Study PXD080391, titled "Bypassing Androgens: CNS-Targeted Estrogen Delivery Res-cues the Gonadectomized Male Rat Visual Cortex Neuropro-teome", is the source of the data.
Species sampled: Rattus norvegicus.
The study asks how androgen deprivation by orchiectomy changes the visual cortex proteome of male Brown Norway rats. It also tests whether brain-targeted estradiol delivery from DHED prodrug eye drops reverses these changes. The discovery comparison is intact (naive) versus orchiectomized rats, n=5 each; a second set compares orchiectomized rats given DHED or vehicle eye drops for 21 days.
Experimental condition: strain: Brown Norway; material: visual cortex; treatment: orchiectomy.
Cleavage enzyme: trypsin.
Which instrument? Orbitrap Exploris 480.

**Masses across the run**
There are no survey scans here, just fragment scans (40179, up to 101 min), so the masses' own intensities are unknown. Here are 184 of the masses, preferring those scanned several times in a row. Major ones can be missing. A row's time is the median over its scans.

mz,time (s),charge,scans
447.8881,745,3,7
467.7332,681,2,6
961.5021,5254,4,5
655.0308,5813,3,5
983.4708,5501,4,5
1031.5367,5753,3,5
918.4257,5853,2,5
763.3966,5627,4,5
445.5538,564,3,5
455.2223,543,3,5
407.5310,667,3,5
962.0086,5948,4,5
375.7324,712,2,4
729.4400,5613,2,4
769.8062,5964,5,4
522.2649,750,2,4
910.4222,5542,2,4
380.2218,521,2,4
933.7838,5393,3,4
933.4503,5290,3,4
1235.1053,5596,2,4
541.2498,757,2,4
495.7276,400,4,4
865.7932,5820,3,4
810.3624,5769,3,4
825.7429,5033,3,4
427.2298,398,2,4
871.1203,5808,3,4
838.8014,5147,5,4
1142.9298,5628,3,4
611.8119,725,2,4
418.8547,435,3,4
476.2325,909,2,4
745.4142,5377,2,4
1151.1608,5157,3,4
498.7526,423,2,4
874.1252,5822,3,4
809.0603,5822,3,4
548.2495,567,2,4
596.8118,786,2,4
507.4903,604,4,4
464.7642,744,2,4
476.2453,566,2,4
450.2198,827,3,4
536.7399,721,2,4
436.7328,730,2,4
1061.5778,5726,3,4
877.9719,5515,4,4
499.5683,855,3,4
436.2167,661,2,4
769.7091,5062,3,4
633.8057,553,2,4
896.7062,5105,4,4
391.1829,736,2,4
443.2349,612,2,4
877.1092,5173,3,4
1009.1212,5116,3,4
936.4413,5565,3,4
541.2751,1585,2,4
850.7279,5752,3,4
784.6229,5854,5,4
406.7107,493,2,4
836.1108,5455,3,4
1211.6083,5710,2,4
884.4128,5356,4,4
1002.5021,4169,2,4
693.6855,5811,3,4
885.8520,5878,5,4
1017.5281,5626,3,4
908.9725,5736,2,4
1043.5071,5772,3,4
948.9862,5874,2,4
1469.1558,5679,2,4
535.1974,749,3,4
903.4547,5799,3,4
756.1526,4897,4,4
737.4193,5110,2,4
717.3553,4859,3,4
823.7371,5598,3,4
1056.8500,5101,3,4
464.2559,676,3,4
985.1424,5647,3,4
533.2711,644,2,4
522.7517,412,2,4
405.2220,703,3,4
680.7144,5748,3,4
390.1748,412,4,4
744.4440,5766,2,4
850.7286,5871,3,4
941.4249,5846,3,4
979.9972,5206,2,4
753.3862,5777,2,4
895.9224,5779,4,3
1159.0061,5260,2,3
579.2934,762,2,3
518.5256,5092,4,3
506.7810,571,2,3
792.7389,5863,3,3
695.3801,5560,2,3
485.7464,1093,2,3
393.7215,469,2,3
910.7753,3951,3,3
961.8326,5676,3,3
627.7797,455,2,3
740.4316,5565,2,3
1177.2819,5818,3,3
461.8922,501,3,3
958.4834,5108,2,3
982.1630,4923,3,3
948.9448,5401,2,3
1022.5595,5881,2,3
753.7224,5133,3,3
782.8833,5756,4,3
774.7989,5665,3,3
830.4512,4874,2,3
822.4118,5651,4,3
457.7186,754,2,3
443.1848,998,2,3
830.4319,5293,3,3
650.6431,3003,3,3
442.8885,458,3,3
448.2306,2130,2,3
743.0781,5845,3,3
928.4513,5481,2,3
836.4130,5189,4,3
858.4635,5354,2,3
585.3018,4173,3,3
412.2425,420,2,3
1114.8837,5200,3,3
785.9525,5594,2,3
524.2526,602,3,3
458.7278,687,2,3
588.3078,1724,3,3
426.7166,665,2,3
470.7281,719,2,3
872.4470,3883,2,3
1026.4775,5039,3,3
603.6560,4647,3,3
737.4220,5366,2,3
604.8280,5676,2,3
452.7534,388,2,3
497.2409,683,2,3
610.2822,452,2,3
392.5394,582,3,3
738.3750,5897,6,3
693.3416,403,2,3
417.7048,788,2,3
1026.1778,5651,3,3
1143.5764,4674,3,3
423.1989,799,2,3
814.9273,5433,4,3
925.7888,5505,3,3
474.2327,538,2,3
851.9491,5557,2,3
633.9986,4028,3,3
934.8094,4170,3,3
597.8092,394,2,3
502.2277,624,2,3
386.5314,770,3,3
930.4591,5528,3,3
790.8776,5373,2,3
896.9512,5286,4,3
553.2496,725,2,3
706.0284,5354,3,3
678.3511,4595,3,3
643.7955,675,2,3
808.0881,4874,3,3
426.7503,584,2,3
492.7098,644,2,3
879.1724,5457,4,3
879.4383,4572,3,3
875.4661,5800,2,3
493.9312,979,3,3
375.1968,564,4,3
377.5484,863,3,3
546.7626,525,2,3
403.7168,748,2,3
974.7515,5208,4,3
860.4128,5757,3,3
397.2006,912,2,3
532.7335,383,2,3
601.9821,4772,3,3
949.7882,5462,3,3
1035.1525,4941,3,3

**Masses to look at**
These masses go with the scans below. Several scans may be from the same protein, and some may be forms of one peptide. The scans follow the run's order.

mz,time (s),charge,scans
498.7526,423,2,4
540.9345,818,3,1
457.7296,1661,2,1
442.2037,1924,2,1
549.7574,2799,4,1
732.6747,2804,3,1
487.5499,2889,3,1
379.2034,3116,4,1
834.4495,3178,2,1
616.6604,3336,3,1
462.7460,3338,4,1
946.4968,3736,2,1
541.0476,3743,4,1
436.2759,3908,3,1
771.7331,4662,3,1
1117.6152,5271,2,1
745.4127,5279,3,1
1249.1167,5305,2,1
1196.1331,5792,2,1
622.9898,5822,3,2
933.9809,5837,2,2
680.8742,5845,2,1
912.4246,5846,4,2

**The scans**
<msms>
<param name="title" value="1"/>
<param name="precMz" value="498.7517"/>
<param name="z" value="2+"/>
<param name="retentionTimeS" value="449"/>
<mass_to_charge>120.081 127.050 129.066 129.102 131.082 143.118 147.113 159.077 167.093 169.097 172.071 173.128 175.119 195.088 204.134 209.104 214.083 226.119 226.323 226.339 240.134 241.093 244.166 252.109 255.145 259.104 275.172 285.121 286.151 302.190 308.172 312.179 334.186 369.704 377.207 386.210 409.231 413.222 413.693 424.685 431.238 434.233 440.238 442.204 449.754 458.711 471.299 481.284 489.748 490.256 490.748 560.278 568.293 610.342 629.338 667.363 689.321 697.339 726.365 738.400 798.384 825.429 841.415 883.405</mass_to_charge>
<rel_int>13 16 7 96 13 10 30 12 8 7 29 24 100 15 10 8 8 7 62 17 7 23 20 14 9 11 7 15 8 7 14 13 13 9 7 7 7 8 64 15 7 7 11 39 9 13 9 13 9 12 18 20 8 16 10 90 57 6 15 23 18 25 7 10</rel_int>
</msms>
Best hit: GNSAGGLQHR
Posterior probability: 99%
What each peak is:
m/z 175.12: y1
m/z 312.18: y2
m/z 440.24: y3
m/z 610.34: y5
m/z 667.36: y6
m/z 334.19: y6^2+
m/z 738.40: y7
m/z 369.70: y7^2+
m/z 825.43: y8
m/z 413.22: y8^2+
m/z 172.07: b2
m/z 259.10: b3
m/z 241.09: b3-H2O
m/z 489.75: precursor-H2O^2+

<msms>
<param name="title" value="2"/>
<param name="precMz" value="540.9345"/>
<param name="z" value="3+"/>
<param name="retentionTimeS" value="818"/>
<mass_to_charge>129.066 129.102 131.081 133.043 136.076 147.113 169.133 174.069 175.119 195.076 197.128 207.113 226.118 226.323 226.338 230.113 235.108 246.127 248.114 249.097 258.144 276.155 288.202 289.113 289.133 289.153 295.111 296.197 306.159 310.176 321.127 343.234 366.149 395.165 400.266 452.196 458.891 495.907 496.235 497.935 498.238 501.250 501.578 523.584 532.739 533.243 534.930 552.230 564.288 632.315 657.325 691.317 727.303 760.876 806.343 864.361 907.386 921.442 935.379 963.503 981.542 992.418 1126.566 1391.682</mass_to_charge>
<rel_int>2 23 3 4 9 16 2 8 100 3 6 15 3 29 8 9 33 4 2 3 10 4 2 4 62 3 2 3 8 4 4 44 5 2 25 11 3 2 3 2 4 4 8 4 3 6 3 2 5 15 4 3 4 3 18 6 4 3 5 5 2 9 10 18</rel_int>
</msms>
Best hit: TQQHYYERDPKR
Posterior probability: 99%
What each peak is:
m/z 175.12: y1
m/z 400.27: y3
m/z 963.50: y7
m/z 1126.57: y8
m/z 632.32: y9^2+
m/z 1391.68: y10
m/z 230.11: b2
m/z 534.93: precursor-H2O^3+
m/z 136.08: imm(Y)
Looks chimeric with: RFNDGTDEK/2 at m/z 541.25, with y1 147.11, y2 276.16, b4 533.24, b6 691.32, b7 806.34, b8 935.38

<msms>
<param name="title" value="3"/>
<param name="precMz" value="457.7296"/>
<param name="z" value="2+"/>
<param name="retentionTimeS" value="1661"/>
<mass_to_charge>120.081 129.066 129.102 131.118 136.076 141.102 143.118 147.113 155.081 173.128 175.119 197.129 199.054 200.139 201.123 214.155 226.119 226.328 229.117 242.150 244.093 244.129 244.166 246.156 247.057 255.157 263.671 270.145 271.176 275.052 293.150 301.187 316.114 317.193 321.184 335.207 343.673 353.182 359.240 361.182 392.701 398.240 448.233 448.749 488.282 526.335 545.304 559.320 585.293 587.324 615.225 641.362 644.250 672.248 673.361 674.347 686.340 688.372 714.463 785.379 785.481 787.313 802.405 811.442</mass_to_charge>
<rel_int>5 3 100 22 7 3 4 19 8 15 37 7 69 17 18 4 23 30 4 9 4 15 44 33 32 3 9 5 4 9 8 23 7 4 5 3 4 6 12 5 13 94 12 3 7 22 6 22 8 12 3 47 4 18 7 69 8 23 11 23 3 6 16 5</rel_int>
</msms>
Best hit: DLTHMAAR
Posterior probability: 90%
What each peak is:
m/z 175.12: y1
m/z 246.16: y2
m/z 317.19: y3
m/z 448.23: y4
m/z 585.29: y5
m/z 293.15: y5^2+
m/z 686.34: y6
m/z 343.67: y6^2+
m/z 229.12: b2
m/z 201.12: a2

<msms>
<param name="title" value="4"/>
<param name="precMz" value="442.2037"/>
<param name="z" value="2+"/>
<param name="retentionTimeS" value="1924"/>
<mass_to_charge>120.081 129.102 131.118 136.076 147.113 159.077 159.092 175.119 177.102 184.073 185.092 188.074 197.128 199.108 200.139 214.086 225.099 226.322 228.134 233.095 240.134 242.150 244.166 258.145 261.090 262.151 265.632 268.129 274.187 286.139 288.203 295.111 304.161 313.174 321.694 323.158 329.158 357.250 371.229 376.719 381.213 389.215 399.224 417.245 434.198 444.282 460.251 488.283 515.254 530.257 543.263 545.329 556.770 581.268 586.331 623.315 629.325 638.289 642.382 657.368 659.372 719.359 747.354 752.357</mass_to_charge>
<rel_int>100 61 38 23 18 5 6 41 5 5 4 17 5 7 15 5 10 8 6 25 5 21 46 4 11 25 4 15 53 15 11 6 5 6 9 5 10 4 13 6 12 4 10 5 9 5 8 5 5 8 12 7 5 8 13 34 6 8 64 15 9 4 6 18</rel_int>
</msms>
Best hit: MEYADVR
Posterior probability: 99%
What each peak is:
m/z 175.12: y1
m/z 274.19: y2
m/z 389.22: y3
m/z 460.25: y4
m/z 623.32: y5
m/z 752.36: y6
m/z 261.09: b2
m/z 233.10: a2
m/z 286.14: int ADV
m/z 136.08: imm(Y)

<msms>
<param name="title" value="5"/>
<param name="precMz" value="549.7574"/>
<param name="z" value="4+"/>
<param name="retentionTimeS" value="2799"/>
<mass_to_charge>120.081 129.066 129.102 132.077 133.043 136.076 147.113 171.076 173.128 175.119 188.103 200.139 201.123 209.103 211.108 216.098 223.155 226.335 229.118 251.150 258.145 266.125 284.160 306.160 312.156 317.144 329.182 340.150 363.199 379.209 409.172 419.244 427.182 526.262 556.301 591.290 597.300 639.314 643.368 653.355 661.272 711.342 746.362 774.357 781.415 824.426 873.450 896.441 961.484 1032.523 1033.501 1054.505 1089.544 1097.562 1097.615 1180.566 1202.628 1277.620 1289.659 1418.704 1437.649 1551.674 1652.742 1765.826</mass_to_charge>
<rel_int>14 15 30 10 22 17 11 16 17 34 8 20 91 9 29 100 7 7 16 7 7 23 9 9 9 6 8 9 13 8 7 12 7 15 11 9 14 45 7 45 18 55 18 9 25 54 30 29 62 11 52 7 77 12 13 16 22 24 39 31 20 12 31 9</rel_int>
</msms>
Best hit: SQTNLTNC[Carbamidomethyl]PFHDQPHLMR
Posterior probability: 99%
What each peak is:
m/z 175.12: y1
m/z 306.16: y2
m/z 419.24: y3
m/z 556.30: y4
m/z 653.36: y5
m/z 781.42: y6
m/z 896.44: y7
m/z 1033.50: y8
m/z 1180.57: y9
m/z 1277.62: y10
m/z 639.31: y10^2+
m/z 1437.65: y11
m/z 1652.74: y13
m/z 1765.83: y14
m/z 216.10: b2
m/z 317.14: b3
m/z 526.26: b5-H2O
m/z 188.10: a2
m/z 329.18: int TNL
m/z 120.08: imm(F)
m/z 133.04: imm(C(cam))
Looks chimeric with: EVESIGAHLNAYSTR/3 at m/z 549.61, with b2 229.12, y3 363.20, y5 597.30, y6 711.34, y7 824.43, y8 961.48, y9 1032.52, y10 1089.54, y11 1202.63, y12 1289.66, y13 1418.70

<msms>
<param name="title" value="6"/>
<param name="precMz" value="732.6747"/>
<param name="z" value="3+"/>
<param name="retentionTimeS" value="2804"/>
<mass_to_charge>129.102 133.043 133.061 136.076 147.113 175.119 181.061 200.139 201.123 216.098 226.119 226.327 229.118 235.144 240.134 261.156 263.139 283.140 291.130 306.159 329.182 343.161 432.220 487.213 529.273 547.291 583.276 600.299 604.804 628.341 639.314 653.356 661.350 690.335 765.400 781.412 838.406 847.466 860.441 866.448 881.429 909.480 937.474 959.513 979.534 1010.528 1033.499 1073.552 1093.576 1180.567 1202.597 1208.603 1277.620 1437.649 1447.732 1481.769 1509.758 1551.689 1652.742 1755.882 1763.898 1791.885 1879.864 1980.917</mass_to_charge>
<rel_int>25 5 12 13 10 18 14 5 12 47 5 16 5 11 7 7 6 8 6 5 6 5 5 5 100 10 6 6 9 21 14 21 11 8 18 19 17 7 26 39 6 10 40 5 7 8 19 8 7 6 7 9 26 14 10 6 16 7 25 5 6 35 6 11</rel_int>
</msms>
The same neutral mass as scan 5, at another charge and at about the same time. Shared peaks include scan 5's y5, y6, y8, y9, y10, y10^2+, y11 and y13.
Best hit: SQTNLTNC[Carbamidomethyl]PFHDQPHLMR
Posterior probability: 99%
What each peak is:
m/z 175.12: y1
m/z 306.16: y2
m/z 653.36: y5
m/z 781.41: y6
m/z 1033.50: y8
m/z 1180.57: y9
m/z 1277.62: y10
m/z 639.31: y10^2+
m/z 1437.65: y11
m/z 1551.69: y12
m/z 1652.74: y13
m/z 1879.86: y15
m/z 1980.92: y16
m/z 216.10: b2
m/z 329.18: int TNL
m/z 133.04: imm(C(cam))

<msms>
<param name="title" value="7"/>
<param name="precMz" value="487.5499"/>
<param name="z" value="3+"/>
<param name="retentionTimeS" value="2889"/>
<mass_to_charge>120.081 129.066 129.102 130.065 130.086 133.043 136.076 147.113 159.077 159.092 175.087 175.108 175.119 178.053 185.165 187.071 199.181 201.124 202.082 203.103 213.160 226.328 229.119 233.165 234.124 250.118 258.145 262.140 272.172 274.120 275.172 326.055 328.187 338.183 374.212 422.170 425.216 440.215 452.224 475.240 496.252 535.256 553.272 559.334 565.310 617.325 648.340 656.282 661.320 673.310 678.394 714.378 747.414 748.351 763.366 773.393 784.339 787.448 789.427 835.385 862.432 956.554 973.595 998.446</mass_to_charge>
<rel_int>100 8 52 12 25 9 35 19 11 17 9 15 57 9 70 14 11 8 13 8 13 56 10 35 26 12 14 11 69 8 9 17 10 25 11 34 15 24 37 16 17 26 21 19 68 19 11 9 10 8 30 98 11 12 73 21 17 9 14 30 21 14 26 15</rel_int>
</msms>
Best hit: NFSNYSSWHYR
Posterior probability: 99%
What each peak is:
m/z 175.12: y1
m/z 338.18: y2
m/z 475.24: y3
m/z 661.32: y4
m/z 748.35: y5
m/z 835.39: y6
m/z 998.45: y7
m/z 234.12: a2
m/z 120.08: imm(F)
m/z 136.08: imm(Y)
m/z 159.09: imm(W)
Looks chimeric with: LVDIIC[Carbamidomethyl]DK/2 at m/z 488.26, with y1 147.11, b2 213.16, y2 262.14, b3 328.19, y3 422.17, y4 535.26, y5 648.34, y6 763.37, y7 862.43

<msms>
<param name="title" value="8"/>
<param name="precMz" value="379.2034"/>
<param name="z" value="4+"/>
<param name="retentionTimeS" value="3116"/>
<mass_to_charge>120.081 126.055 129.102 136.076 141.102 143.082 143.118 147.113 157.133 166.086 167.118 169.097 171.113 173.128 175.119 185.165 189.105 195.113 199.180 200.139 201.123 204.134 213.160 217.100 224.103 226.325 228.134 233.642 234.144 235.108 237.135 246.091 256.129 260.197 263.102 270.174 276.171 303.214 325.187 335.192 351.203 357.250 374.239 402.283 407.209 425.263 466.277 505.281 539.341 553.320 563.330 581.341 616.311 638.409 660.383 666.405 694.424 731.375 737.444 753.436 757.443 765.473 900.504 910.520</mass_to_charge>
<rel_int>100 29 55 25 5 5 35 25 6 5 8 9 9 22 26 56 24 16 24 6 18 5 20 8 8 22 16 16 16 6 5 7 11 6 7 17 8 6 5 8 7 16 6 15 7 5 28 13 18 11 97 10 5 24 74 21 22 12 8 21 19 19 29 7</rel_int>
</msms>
Best hit: INPASMFDVHVKR
Posterior probability: 99%
What each peak is:
m/z 175.12: y1
m/z 303.21: y2
m/z 402.28: y3
m/z 539.34: y4
m/z 270.17: y4^2+
m/z 638.41: y5
m/z 753.44: y6
m/z 900.50: y7
m/z 228.13: b2
m/z 325.19: b3
m/z 200.14: a2
m/z 256.13: int PAS
m/z 120.08: imm(F)
Looks chimeric with: FKMPEMNIK/3 at m/z 379.86, with y1 147.11, y2 260.20, b2 276.17, y3 374.24, b3 407.21, y4 505.28, y6 731.38

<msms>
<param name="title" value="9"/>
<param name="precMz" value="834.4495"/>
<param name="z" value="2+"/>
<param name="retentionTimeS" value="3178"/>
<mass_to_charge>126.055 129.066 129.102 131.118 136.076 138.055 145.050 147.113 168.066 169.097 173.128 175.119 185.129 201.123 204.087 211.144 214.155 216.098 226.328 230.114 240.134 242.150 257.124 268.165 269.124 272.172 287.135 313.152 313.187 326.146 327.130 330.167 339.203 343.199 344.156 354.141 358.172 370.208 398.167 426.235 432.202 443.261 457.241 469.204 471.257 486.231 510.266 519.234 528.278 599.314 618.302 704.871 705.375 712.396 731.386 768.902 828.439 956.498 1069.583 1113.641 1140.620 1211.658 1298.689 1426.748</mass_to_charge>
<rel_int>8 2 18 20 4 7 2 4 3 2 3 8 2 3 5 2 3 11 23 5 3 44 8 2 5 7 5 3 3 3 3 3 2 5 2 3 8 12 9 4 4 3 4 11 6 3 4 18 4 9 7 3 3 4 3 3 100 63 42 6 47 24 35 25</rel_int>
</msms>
Best hit: LQQSAAIQPLVSC[Carbamidomethyl]PR
Posterior probability: 99%
What each peak is:
m/z 175.12: y1
m/z 272.17: y2
m/z 432.20: y3
m/z 519.23: y4
m/z 618.30: y5
m/z 731.39: y6
m/z 828.44: y7
m/z 956.50: y8
m/z 1069.58: y9
m/z 1140.62: y10
m/z 1211.66: y11
m/z 1298.69: y12
m/z 1426.75: y13
m/z 242.15: b2
m/z 370.21: b3
m/z 457.24: b4
m/z 528.28: b5
m/z 599.31: b6
m/z 712.40: b7
m/z 704.87: y13-H2O^2+
m/z 768.90: y14-H2O^2+
m/z 510.27: b5-H2O
m/z 214.16: a2
m/z 185.13: int AI
m/z 211.14: int PL
m/z 216.10: int QS
m/z 230.11: int SAA
m/z 257.12: int QQ
m/z 269.12: int QSA-H2O
m/z 287.14: int QSA
m/z 313.19: int AIQ
m/z 326.15: int QQS-H2O
m/z 339.20: int IQP
m/z 343.20: int SAAI
m/z 344.16: int QQS
m/z 358.17: int QSAA
m/z 705.38: y13-H2O^2+ isotope

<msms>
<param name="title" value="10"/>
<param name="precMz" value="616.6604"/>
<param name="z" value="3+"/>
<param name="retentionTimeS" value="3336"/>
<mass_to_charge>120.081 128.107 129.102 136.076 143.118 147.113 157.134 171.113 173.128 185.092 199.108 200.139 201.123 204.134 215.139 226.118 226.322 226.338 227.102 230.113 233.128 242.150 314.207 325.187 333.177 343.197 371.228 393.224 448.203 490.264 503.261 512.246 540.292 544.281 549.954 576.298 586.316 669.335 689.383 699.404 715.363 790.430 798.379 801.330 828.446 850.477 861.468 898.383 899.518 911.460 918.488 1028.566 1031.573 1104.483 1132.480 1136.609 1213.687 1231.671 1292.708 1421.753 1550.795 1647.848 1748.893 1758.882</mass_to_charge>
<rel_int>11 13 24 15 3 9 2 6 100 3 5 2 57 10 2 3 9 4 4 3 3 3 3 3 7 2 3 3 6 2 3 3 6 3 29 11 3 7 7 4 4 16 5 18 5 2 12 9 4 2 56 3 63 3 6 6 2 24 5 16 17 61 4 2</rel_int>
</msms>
Best hit: VTPEERPKLEEFFAR
Posterior probability: 99%
What each peak is:
m/z 393.22: y3
m/z 540.29: y4
m/z 669.34: y5
m/z 798.38: y6
m/z 911.46: y7
m/z 1136.61: y9
m/z 1292.71: y10
m/z 1421.75: y11
m/z 1550.80: y12
m/z 1647.85: y13
m/z 549.95: y13^3+
m/z 1748.89: y14
m/z 201.12: b2
m/z 173.13: a2
m/z 171.11: int TP-CO
m/z 199.11: int TP
m/z 227.10: int PE
m/z 371.23: int KLE
m/z 512.25: int PEER
m/z 120.08: imm(F)

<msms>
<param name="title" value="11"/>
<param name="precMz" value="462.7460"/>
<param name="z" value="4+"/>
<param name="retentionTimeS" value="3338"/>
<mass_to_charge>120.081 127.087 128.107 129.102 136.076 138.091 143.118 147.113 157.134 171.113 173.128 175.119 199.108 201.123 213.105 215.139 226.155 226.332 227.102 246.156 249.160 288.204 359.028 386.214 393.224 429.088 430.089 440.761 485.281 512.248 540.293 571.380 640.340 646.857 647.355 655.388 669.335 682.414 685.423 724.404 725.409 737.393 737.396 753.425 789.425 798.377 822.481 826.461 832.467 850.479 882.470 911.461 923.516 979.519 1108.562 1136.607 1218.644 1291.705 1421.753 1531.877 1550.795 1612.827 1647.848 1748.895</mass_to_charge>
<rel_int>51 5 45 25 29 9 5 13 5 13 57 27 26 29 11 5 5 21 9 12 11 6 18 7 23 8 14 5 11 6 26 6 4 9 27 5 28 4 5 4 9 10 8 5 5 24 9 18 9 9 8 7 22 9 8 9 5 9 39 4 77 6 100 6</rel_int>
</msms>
Same neutral mass as scan 10, in a different charge state and at about the same time. Recurring here: that scan's y5, y6, y7, y9, y11, y12, y13 and y14.
Best hit: VTPEERPKLEEFFAR
Posterior probability: 99%
What each peak is:
m/z 175.12: y1
m/z 246.16: y2
m/z 393.22: y3
m/z 540.29: y4
m/z 669.34: y5
m/z 798.38: y6
m/z 911.46: y7
m/z 1136.61: y9
m/z 646.86: y10^2+
m/z 1421.75: y11
m/z 1550.80: y12
m/z 1647.85: y13
m/z 1748.90: y14
m/z 201.12: b2
m/z 173.13: a2
m/z 171.11: int TP-CO
m/z 199.11: int TP
m/z 226.16: int PK
m/z 227.10: int PE
m/z 512.25: int PEER
m/z 737.39: int PEERPK
m/z 120.08: imm(F)

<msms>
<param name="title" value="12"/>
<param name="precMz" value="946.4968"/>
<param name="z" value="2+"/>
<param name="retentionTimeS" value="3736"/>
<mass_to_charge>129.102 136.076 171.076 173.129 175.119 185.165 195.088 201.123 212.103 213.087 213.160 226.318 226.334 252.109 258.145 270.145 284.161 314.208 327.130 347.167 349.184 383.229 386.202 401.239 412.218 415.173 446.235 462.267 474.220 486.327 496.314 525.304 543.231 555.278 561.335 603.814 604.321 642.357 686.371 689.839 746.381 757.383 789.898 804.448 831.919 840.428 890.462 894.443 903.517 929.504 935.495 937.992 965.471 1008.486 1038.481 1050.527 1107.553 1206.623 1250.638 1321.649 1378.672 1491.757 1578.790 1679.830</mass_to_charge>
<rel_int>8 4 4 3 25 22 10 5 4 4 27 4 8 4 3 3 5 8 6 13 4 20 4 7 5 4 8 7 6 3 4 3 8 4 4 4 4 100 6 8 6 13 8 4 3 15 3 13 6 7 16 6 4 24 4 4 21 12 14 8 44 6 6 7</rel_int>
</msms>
Best hit: LVTSIGDVVNHDPVVGDR
Posterior probability: 99%
What each peak is:
m/z 175.12: y1
m/z 347.17: y3
m/z 446.24: y4
m/z 642.36: y6
m/z 757.38: y7
m/z 894.44: y8
m/z 1008.49: y9
m/z 1107.55: y10
m/z 1206.62: y11
m/z 603.81: y11^2+
m/z 1321.65: y12
m/z 1378.67: y13
m/z 689.84: y13^2+
m/z 1491.76: y14
m/z 746.38: y14^2+
m/z 1578.79: y15
m/z 789.90: y15^2+
m/z 1679.83: y16
m/z 840.43: y16^2+
m/z 213.16: b2
m/z 314.21: b3
m/z 401.24: b4
m/z 686.37: b7
m/z 1250.64: b12
m/z 383.23: b4-H2O
m/z 496.31: b5-H2O
m/z 185.17: a2
m/z 937.99: precursor-NH3^2+
m/z 173.13: int VT-CO
m/z 201.12: int VT
m/z 213.09: int DP
m/z 252.11: int NH
m/z 258.15: int SIG
m/z 604.32: y11^2+ isotope

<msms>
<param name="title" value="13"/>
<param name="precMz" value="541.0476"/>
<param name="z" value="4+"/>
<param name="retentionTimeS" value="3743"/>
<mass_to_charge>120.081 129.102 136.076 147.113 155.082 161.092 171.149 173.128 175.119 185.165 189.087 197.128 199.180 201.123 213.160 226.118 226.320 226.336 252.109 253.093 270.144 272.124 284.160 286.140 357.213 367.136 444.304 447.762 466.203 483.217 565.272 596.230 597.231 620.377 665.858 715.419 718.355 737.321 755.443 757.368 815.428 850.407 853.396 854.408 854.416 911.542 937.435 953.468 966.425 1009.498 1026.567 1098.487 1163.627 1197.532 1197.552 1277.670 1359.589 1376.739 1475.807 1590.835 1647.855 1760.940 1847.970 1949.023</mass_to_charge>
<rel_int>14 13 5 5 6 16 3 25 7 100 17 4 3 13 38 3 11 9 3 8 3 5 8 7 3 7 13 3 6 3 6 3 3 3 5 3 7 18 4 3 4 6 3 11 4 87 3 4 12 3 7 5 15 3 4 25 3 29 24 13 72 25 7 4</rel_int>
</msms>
Against scan 12, this peptide measures about 269.18 Da heavier. Shared peaks include scan 12's b2 and y1. Shifted by that mass: that scan's y4 to 715.42 (y6 here), y6 to 911.54 (y8 here), y7 to 1026.57 (y9 here), y8 to 1163.63 (y10 here), y9 to 1277.67 (y11 here).
Best hit: LVTSIGDVVNHDPVVGDRLR
Posterior probability: 99%
What each peak is:
m/z 175.12: y1
m/z 444.30: y3
m/z 715.42: y6
m/z 911.54: y8
m/z 1026.57: y9
m/z 1163.63: y10
m/z 1277.67: y11
m/z 1376.74: y12
m/z 1475.81: y13
m/z 1590.84: y14
m/z 1647.86: y15
m/z 1760.94: y16
m/z 1847.97: y17
m/z 1949.02: y18
m/z 213.16: b2
m/z 447.76: y8-NH3^2+
m/z 815.43: y15-H2O^2+
m/z 185.17: a2
m/z 161.09: int TS-CO
m/z 173.13: int VT-CO
m/z 189.09: int TS
m/z 197.13: int PV
m/z 201.12: int VT
m/z 252.11: int NH
m/z 253.09: int HD
m/z 272.12: int GDV
m/z 286.14: int IGD
m/z 367.14: int NHD
m/z 466.20: int VNHD
Looks chimeric with: VLLVVDEPHTDWAK/3 at m/z 541.29, with y1 147.11, y6 757.37, y7 854.42, y9 1098.49, y10 1197.55

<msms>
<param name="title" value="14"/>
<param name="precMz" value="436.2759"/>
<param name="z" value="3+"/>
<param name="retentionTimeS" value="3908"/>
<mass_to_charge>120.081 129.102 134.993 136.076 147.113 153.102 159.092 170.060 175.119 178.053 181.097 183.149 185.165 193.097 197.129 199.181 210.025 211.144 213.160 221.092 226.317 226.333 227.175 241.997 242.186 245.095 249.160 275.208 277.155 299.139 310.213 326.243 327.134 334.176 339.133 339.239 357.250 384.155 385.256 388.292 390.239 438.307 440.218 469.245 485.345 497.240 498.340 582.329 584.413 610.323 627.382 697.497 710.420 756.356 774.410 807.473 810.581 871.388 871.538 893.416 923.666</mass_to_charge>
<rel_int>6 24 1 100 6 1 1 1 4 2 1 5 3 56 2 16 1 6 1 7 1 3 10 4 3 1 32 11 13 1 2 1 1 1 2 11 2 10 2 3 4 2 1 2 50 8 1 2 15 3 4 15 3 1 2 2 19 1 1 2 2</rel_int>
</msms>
Best hit: GYYIIIVPLKK
Posterior probability: 99%
What each peak is:
m/z 147.11: y1
m/z 275.21: y2
m/z 388.29: y3
m/z 485.35: y4
m/z 584.41: y5
m/z 697.50: y6
m/z 810.58: y7
m/z 923.67: y8
m/z 221.09: b2
m/z 384.16: b3
m/z 497.24: b4
m/z 610.32: b5
m/z 129.10: y1-H2O
m/z 193.10: a2
m/z 469.25: a4
m/z 582.33: a5
m/z 183.15: int PL-CO
m/z 185.17: int IV-CO
m/z 197.13: int VP
m/z 199.18: int II-CO
m/z 211.14: int PL
m/z 213.16: int IV
m/z 227.18: int II
m/z 242.19: int LK
m/z 249.16: int YI-CO
m/z 277.16: int YI
m/z 299.14: int YY-CO
m/z 310.21: int IVP
m/z 326.24: int IIV
m/z 327.13: int YY
m/z 339.24: int PLK
m/z 390.24: int YII
m/z 438.31: int VPLK
m/z 440.22: int YYI
m/z 136.08: imm(Y)

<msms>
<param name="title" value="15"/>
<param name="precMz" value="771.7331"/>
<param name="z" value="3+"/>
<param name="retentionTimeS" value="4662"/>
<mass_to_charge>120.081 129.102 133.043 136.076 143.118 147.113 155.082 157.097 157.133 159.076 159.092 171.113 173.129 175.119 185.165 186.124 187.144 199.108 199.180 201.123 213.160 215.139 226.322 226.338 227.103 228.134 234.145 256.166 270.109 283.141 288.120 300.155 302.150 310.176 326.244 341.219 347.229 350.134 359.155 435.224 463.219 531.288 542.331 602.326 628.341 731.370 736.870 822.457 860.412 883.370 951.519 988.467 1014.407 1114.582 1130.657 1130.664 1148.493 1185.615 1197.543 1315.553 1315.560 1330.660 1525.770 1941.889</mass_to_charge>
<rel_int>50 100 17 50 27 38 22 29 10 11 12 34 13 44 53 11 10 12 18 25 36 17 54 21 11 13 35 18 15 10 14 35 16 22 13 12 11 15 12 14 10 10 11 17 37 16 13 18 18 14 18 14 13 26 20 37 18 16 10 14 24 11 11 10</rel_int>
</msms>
Best hit: LVLLNLQGNSLC[Carbamidomethyl]QEEGIQER
Posterior probability: 90%
What each peak is:
m/z 175.12: y1
m/z 602.33: y5
m/z 731.37: y6
m/z 860.41: y7
m/z 988.47: y8
m/z 1148.49: y9
m/z 213.16: b2
m/z 326.24: b3
m/z 185.17: a2
m/z 133.04: imm(C(cam))

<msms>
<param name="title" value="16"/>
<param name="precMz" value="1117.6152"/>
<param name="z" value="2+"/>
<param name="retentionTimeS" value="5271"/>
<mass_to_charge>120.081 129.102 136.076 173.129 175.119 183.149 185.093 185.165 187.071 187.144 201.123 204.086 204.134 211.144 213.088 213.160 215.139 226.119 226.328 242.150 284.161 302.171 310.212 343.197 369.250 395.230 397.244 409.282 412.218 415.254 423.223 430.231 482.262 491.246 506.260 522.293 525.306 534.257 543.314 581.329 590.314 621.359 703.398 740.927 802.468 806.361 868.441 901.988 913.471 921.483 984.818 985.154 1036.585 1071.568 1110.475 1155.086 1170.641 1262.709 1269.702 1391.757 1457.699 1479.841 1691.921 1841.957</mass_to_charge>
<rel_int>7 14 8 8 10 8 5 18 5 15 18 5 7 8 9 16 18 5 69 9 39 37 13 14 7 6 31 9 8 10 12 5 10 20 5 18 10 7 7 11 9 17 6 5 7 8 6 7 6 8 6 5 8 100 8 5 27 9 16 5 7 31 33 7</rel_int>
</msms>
Best hit: SLTLQPDPIVVPGDVIVSAEGK
Posterior probability: 99%
What each peak is:
m/z 204.13: y2
m/z 491.25: y5
m/z 590.31: y6
m/z 703.40: y7
m/z 802.47: y8
m/z 1071.57: y11
m/z 1170.64: y12
m/z 1269.70: y13
m/z 1479.84: y15
m/z 1691.92: y17
m/z 201.12: b2
m/z 302.17: b3
m/z 415.25: b4
m/z 543.31: b5
m/z 129.10: y1-H2O
m/z 901.99: y18-NH3^2+
m/z 284.16: b3-H2O
m/z 397.24: b4-H2O
m/z 525.31: b5-H2O
m/z 173.13: a2
m/z 183.15: int PI-CO
m/z 185.09: int PD-CO
m/z 185.17: int IV-CO
m/z 187.07: int EG
m/z 187.14: int LT-CO
m/z 211.14: int PI
m/z 213.09: int PD
m/z 213.16: int IV
m/z 215.14: int LT
m/z 226.12: int QP
m/z 242.15: int LQ
m/z 310.21: int PIV
m/z 343.20: int TLQ
m/z 409.28: int PIVV
m/z 423.22: int PDPI
m/z 482.26: int PGDVI
m/z 522.29: int PDPIV
m/z 581.33: int PGDVIV
m/z 621.36: int PDPIVV

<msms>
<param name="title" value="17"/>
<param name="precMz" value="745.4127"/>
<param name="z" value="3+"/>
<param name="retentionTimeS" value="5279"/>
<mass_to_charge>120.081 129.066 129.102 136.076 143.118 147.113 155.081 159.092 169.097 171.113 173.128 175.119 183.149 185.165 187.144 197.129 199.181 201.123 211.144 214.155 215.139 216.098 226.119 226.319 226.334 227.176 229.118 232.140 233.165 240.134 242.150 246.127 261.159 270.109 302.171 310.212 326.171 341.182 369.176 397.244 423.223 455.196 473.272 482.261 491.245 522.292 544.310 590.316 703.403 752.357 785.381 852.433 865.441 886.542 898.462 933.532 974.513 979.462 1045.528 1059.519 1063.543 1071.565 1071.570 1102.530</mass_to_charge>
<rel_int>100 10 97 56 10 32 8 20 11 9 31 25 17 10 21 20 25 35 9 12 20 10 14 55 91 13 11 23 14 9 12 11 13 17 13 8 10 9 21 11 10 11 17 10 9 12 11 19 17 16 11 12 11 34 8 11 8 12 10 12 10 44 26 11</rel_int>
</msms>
Same neutral mass as scan 16, at another charge and at about the same time. Shared peaks include scan 16's b2, b3, y5, y6, y7 and y11.
Best hit: SLTLQPDPIVVPGDVIVSAEGK
Posterior probability: 90%
What each peak is:
m/z 147.11: y1
m/z 491.25: y5
m/z 246.13: y5^2+
m/z 590.32: y6
m/z 703.40: y7
m/z 974.51: y10
m/z 1071.57: y11
m/z 201.12: b2
m/z 302.17: b3
m/z 129.10: y1-H2O
m/z 397.24: b4-H2O
m/z 173.13: a2

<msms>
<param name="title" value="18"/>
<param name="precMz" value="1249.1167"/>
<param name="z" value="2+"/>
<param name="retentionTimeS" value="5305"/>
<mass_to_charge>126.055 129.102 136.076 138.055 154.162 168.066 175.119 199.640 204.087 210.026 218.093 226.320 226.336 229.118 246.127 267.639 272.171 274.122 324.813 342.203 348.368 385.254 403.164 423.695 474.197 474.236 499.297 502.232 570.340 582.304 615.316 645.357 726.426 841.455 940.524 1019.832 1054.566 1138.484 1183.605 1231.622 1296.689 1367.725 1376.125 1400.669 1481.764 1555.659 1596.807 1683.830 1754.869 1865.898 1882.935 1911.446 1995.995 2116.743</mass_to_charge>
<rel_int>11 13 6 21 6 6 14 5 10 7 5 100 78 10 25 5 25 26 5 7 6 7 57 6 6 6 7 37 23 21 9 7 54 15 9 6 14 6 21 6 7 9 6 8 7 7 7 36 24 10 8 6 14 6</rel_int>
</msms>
Best hit: C[Carbamidomethyl]LEVLQASDNALENVDGVANLPR
Posterior probability: 99%
What each peak is:
m/z 175.12: y1
m/z 272.17: y2
m/z 385.25: y3
m/z 499.30: y4
m/z 570.34: y5
m/z 726.43: y7
m/z 841.46: y8
m/z 940.52: y9
m/z 1054.57: y10
m/z 1183.61: y11
m/z 1296.69: y12
m/z 1367.73: y13
m/z 1481.76: y14
m/z 1596.81: y15
m/z 1683.83: y16
m/z 1754.87: y17
m/z 1882.94: y18
m/z 1996.00: y19
m/z 274.12: b2
m/z 403.16: b3
m/z 502.23: b4
m/z 615.32: b5
m/z 1865.90: y18-NH3
m/z 246.13: a2
m/z 474.24: a4
m/z 229.12: int EV
m/z 342.20: int LEV

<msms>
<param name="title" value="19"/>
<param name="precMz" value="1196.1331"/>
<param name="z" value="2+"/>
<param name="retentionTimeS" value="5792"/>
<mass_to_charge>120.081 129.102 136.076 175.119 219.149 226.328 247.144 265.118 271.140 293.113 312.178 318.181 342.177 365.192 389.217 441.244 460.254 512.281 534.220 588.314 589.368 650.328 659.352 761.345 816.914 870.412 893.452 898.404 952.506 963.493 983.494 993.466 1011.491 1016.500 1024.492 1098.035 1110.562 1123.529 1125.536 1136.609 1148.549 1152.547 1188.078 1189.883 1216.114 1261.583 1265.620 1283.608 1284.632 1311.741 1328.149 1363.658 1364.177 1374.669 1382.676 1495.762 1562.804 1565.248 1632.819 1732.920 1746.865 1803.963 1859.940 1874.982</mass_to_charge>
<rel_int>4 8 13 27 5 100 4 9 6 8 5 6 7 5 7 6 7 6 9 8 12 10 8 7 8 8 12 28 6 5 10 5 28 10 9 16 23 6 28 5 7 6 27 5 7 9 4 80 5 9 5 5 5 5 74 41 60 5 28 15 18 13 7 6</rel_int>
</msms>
Best hit: FVAAQAAVAPAEELAFTDSLITR
Posterior probability: 99%
What each peak is:
m/z 175.12: y1
m/z 589.37: y5
m/z 952.51: y8
m/z 1562.80: y14
m/z 1732.92: y16
m/z 1874.98: y18
m/z 247.14: b2
m/z 318.18: b3
m/z 389.22: b4
m/z 588.31: b6
m/z 659.35: b7
m/z 219.15: a2
m/z 120.08: imm(F)

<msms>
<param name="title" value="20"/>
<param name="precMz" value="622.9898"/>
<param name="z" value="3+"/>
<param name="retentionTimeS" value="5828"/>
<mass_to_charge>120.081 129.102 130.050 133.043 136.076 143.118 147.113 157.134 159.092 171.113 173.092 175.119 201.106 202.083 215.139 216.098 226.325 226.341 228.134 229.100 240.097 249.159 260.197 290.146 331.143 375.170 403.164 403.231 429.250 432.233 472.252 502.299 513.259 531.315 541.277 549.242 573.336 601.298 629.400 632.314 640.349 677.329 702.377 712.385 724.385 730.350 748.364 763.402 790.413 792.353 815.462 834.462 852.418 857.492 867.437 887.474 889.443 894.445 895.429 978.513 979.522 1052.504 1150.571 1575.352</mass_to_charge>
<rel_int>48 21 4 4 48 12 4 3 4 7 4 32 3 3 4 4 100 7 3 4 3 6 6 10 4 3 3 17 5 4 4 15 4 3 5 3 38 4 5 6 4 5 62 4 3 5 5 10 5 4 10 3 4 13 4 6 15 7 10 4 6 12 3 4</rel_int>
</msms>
Best hit: LKDFNVGDYIEAVLDR
Posterior probability: 99%
What each peak is:
m/z 175.12: y1
m/z 290.15: y2
m/z 403.23: y3
m/z 502.30: y4
m/z 573.34: y5
m/z 702.38: y6
m/z 815.46: y7
m/z 1150.57: y10
m/z 889.44: b8
m/z 1052.50: b9
m/z 601.30: b5-NH3
m/z 120.08: imm(F)
m/z 136.08: imm(Y)
Looks chimeric with: AVC[Carbamidomethyl]MLSNTTAIAEAWAR/3 at m/z 622.31, with b2 171.11, b3 331.14, y3 432.23, y5 632.31, y8 887.47

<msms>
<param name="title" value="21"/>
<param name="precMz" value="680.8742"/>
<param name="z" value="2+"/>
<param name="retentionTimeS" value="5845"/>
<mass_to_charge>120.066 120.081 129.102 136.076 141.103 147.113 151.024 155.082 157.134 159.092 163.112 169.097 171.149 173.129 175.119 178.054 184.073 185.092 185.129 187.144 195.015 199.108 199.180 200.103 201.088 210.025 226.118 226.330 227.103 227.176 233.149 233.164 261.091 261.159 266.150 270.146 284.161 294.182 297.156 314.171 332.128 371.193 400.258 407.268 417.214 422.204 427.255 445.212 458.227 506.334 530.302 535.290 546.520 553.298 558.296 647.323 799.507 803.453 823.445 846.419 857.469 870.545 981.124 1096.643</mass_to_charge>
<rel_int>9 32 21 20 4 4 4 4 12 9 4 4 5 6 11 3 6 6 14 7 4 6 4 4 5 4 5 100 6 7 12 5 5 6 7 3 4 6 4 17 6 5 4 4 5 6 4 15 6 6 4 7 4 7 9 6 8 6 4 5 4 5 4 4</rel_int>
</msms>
Best hit: LAEMLPSVSSILT
Posterior probability: 99%
What each peak is:
m/z 120.07: y1
m/z 233.15: y2
m/z 803.45: y8
m/z 185.13: b2
m/z 314.17: b3
m/z 445.21: b4
m/z 558.30: b5
m/z 823.45: b8-H2O
m/z 157.13: a2
m/z 417.21: a4
m/z 530.30: a5

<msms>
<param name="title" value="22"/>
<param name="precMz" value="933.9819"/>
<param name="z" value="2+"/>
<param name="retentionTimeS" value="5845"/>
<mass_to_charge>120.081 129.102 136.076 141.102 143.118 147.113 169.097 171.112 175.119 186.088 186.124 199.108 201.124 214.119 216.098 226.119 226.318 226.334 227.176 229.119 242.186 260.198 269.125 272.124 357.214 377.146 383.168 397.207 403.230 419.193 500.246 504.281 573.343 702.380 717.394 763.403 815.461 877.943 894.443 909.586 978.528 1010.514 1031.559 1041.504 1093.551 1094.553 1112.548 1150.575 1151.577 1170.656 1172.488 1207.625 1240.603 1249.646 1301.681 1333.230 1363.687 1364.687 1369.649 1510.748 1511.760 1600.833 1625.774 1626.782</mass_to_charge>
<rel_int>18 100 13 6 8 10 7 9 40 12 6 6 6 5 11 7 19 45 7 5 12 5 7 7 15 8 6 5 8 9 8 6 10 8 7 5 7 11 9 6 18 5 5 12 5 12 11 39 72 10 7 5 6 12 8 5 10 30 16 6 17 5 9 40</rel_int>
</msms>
Same neutral mass as scan 20, at another charge and at about the same time. Recurring here: scan 20's y1, y3, y6, y7 and y10.
Best hit: LKDFNVGDYIEAVLDR
Posterior probability: 99%
What each peak is:
m/z 175.12: y1
m/z 403.23: y3
m/z 702.38: y6
m/z 815.46: y7
m/z 978.53: y8
m/z 1093.55: y9
m/z 1150.58: y10
m/z 1249.65: y11
m/z 1363.69: y12
m/z 1510.75: y13
m/z 1625.77: y14
m/z 242.19: b2
m/z 357.21: b3
m/z 504.28: b4
m/z 717.39: b6
m/z 272.12: int VGD
m/z 377.15: int DFN
m/z 120.08: imm(F)
m/z 136.08: imm(Y)
Looks chimeric with: NATNVEQAFMTMAAEIK/2 at m/z 934.95, with y1 147.11, b2 186.09, y2 260.20, b5 500.25, y7 763.40, y8 894.44, y10 1112.55, y11 1240.60, y12 1369.65

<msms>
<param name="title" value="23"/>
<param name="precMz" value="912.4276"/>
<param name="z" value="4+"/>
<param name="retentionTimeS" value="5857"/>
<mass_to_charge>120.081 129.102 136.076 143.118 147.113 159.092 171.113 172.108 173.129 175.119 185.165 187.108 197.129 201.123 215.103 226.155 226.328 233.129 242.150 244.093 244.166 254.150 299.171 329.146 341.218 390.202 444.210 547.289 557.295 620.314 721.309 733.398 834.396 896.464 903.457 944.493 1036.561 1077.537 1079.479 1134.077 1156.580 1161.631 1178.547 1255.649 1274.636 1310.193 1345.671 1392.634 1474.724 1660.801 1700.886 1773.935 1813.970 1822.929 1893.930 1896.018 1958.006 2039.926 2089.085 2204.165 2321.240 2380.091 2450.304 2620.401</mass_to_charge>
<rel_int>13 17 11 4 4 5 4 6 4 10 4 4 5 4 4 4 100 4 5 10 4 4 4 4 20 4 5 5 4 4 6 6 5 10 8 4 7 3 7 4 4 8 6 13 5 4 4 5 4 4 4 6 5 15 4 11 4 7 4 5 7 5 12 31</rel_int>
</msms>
Best hit: QAVDQISSGFFSPKDPDC[Carbamidomethyl]FKDVVNMLMYHDR
Posterior probability: 90%
What each peak is:
m/z 175.12: y1
m/z 721.31: y5
m/z 834.40: y6
m/z 1079.48: y8
m/z 1178.55: y9
m/z 1392.63: y11
m/z 2039.93: y16
m/z 2380.09: y19
m/z 299.17: b3
m/z 1474.72: b14-H2O
m/z 172.11: a2
m/z 120.08: imm(F)
m/z 136.08: imm(Y)
Looks chimeric with: VDNTTIEFLLLQASDGIHHWTPPK/3 at m/z 911.47, with y1 147.11, b2 215.10, y2 244.17, b3 329.15, y3 341.22, y11 1274.64, y12 1345.67, y18 2089.09

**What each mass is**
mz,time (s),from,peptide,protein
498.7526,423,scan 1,GNSAGGLQHR,Ptprd
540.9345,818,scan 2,TQQHYYERDPKR,Pygb
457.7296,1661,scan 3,DLTHMAAR,Mri1
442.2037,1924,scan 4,MEYADVR,Rabggta
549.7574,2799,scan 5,SQTNLTNC[Carbamidomethyl]PFHDQPHLMR,Cst3
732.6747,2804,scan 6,SQTNLTNC[Carbamidomethyl]PFHDQPHLMR,Cst3
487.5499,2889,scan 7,NFSNYSSWHYR,Rabggta
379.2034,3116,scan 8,INPASMFDVHVKR,a variant or close relative of Pygb
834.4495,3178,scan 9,LQQSAAIQPLVSC[Carbamidomethyl]PR,Rabggta
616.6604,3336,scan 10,VTPEERPKLEEFFAR,G6pdx
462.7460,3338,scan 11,VTPEERPKLEEFFAR,G6pdx
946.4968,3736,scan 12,LVTSIGDVVNHDPVVGDR,Pygb
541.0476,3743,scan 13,LVTSIGDVVNHDPVVGDRLR,Pygb
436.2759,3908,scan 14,GYYIIIVPLKK,Ptprd
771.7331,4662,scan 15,LVLLNLQGNSLC[Carbamidomethyl]QEEGIQER,Rabggta
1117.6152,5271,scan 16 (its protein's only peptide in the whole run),SLTLQPDPIVVPGDVIVSAEGK,Gm2a (rests on one peptide)
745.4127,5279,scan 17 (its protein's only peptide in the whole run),SLTLQPDPIVVPGDVIVSAEGK,Gm2a (rests on one peptide)
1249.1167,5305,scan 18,C[Carbamidomethyl]LEVLQASDNALENVDGVANLPR,Rabggta
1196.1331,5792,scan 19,FVAAQAAVAPAEELAFTDSLITR,Rabggta
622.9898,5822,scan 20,LKDFNVGDYIEAVLDR,Pygb
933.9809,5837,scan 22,LKDFNVGDYIEAVLDR,Pygb
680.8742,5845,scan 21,LAEMLPSVSSILT,Rabggta
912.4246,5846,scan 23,QAVDQISSGFFSPKDPDC[Carbamidomethyl]FKDVVNMLMYHDR,Pygb

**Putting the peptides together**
- Scans 1 and 14: 2 peptides of protein-tyrosine-phosphatase (Ptprd, A0ABK0LD14). These scans cover residues 1092-1101 and 1142-1152 of its 1929 residues.
- Scans 2, 8, 12, 13, 20, 22 and 23: 6 peptides of Glycogen phosphorylase, brain form (Pygb, P53534) or of its close relatives.
- Scans 4, 7, 9, 15, 18, 19 and 21: 7 peptides of Geranylgeranyl transferase type-2 subunit alpha (Rabggta, Q08602). These scans cover residues 151-184, 438-444, 487-509 and 520-567 of its 567 residues.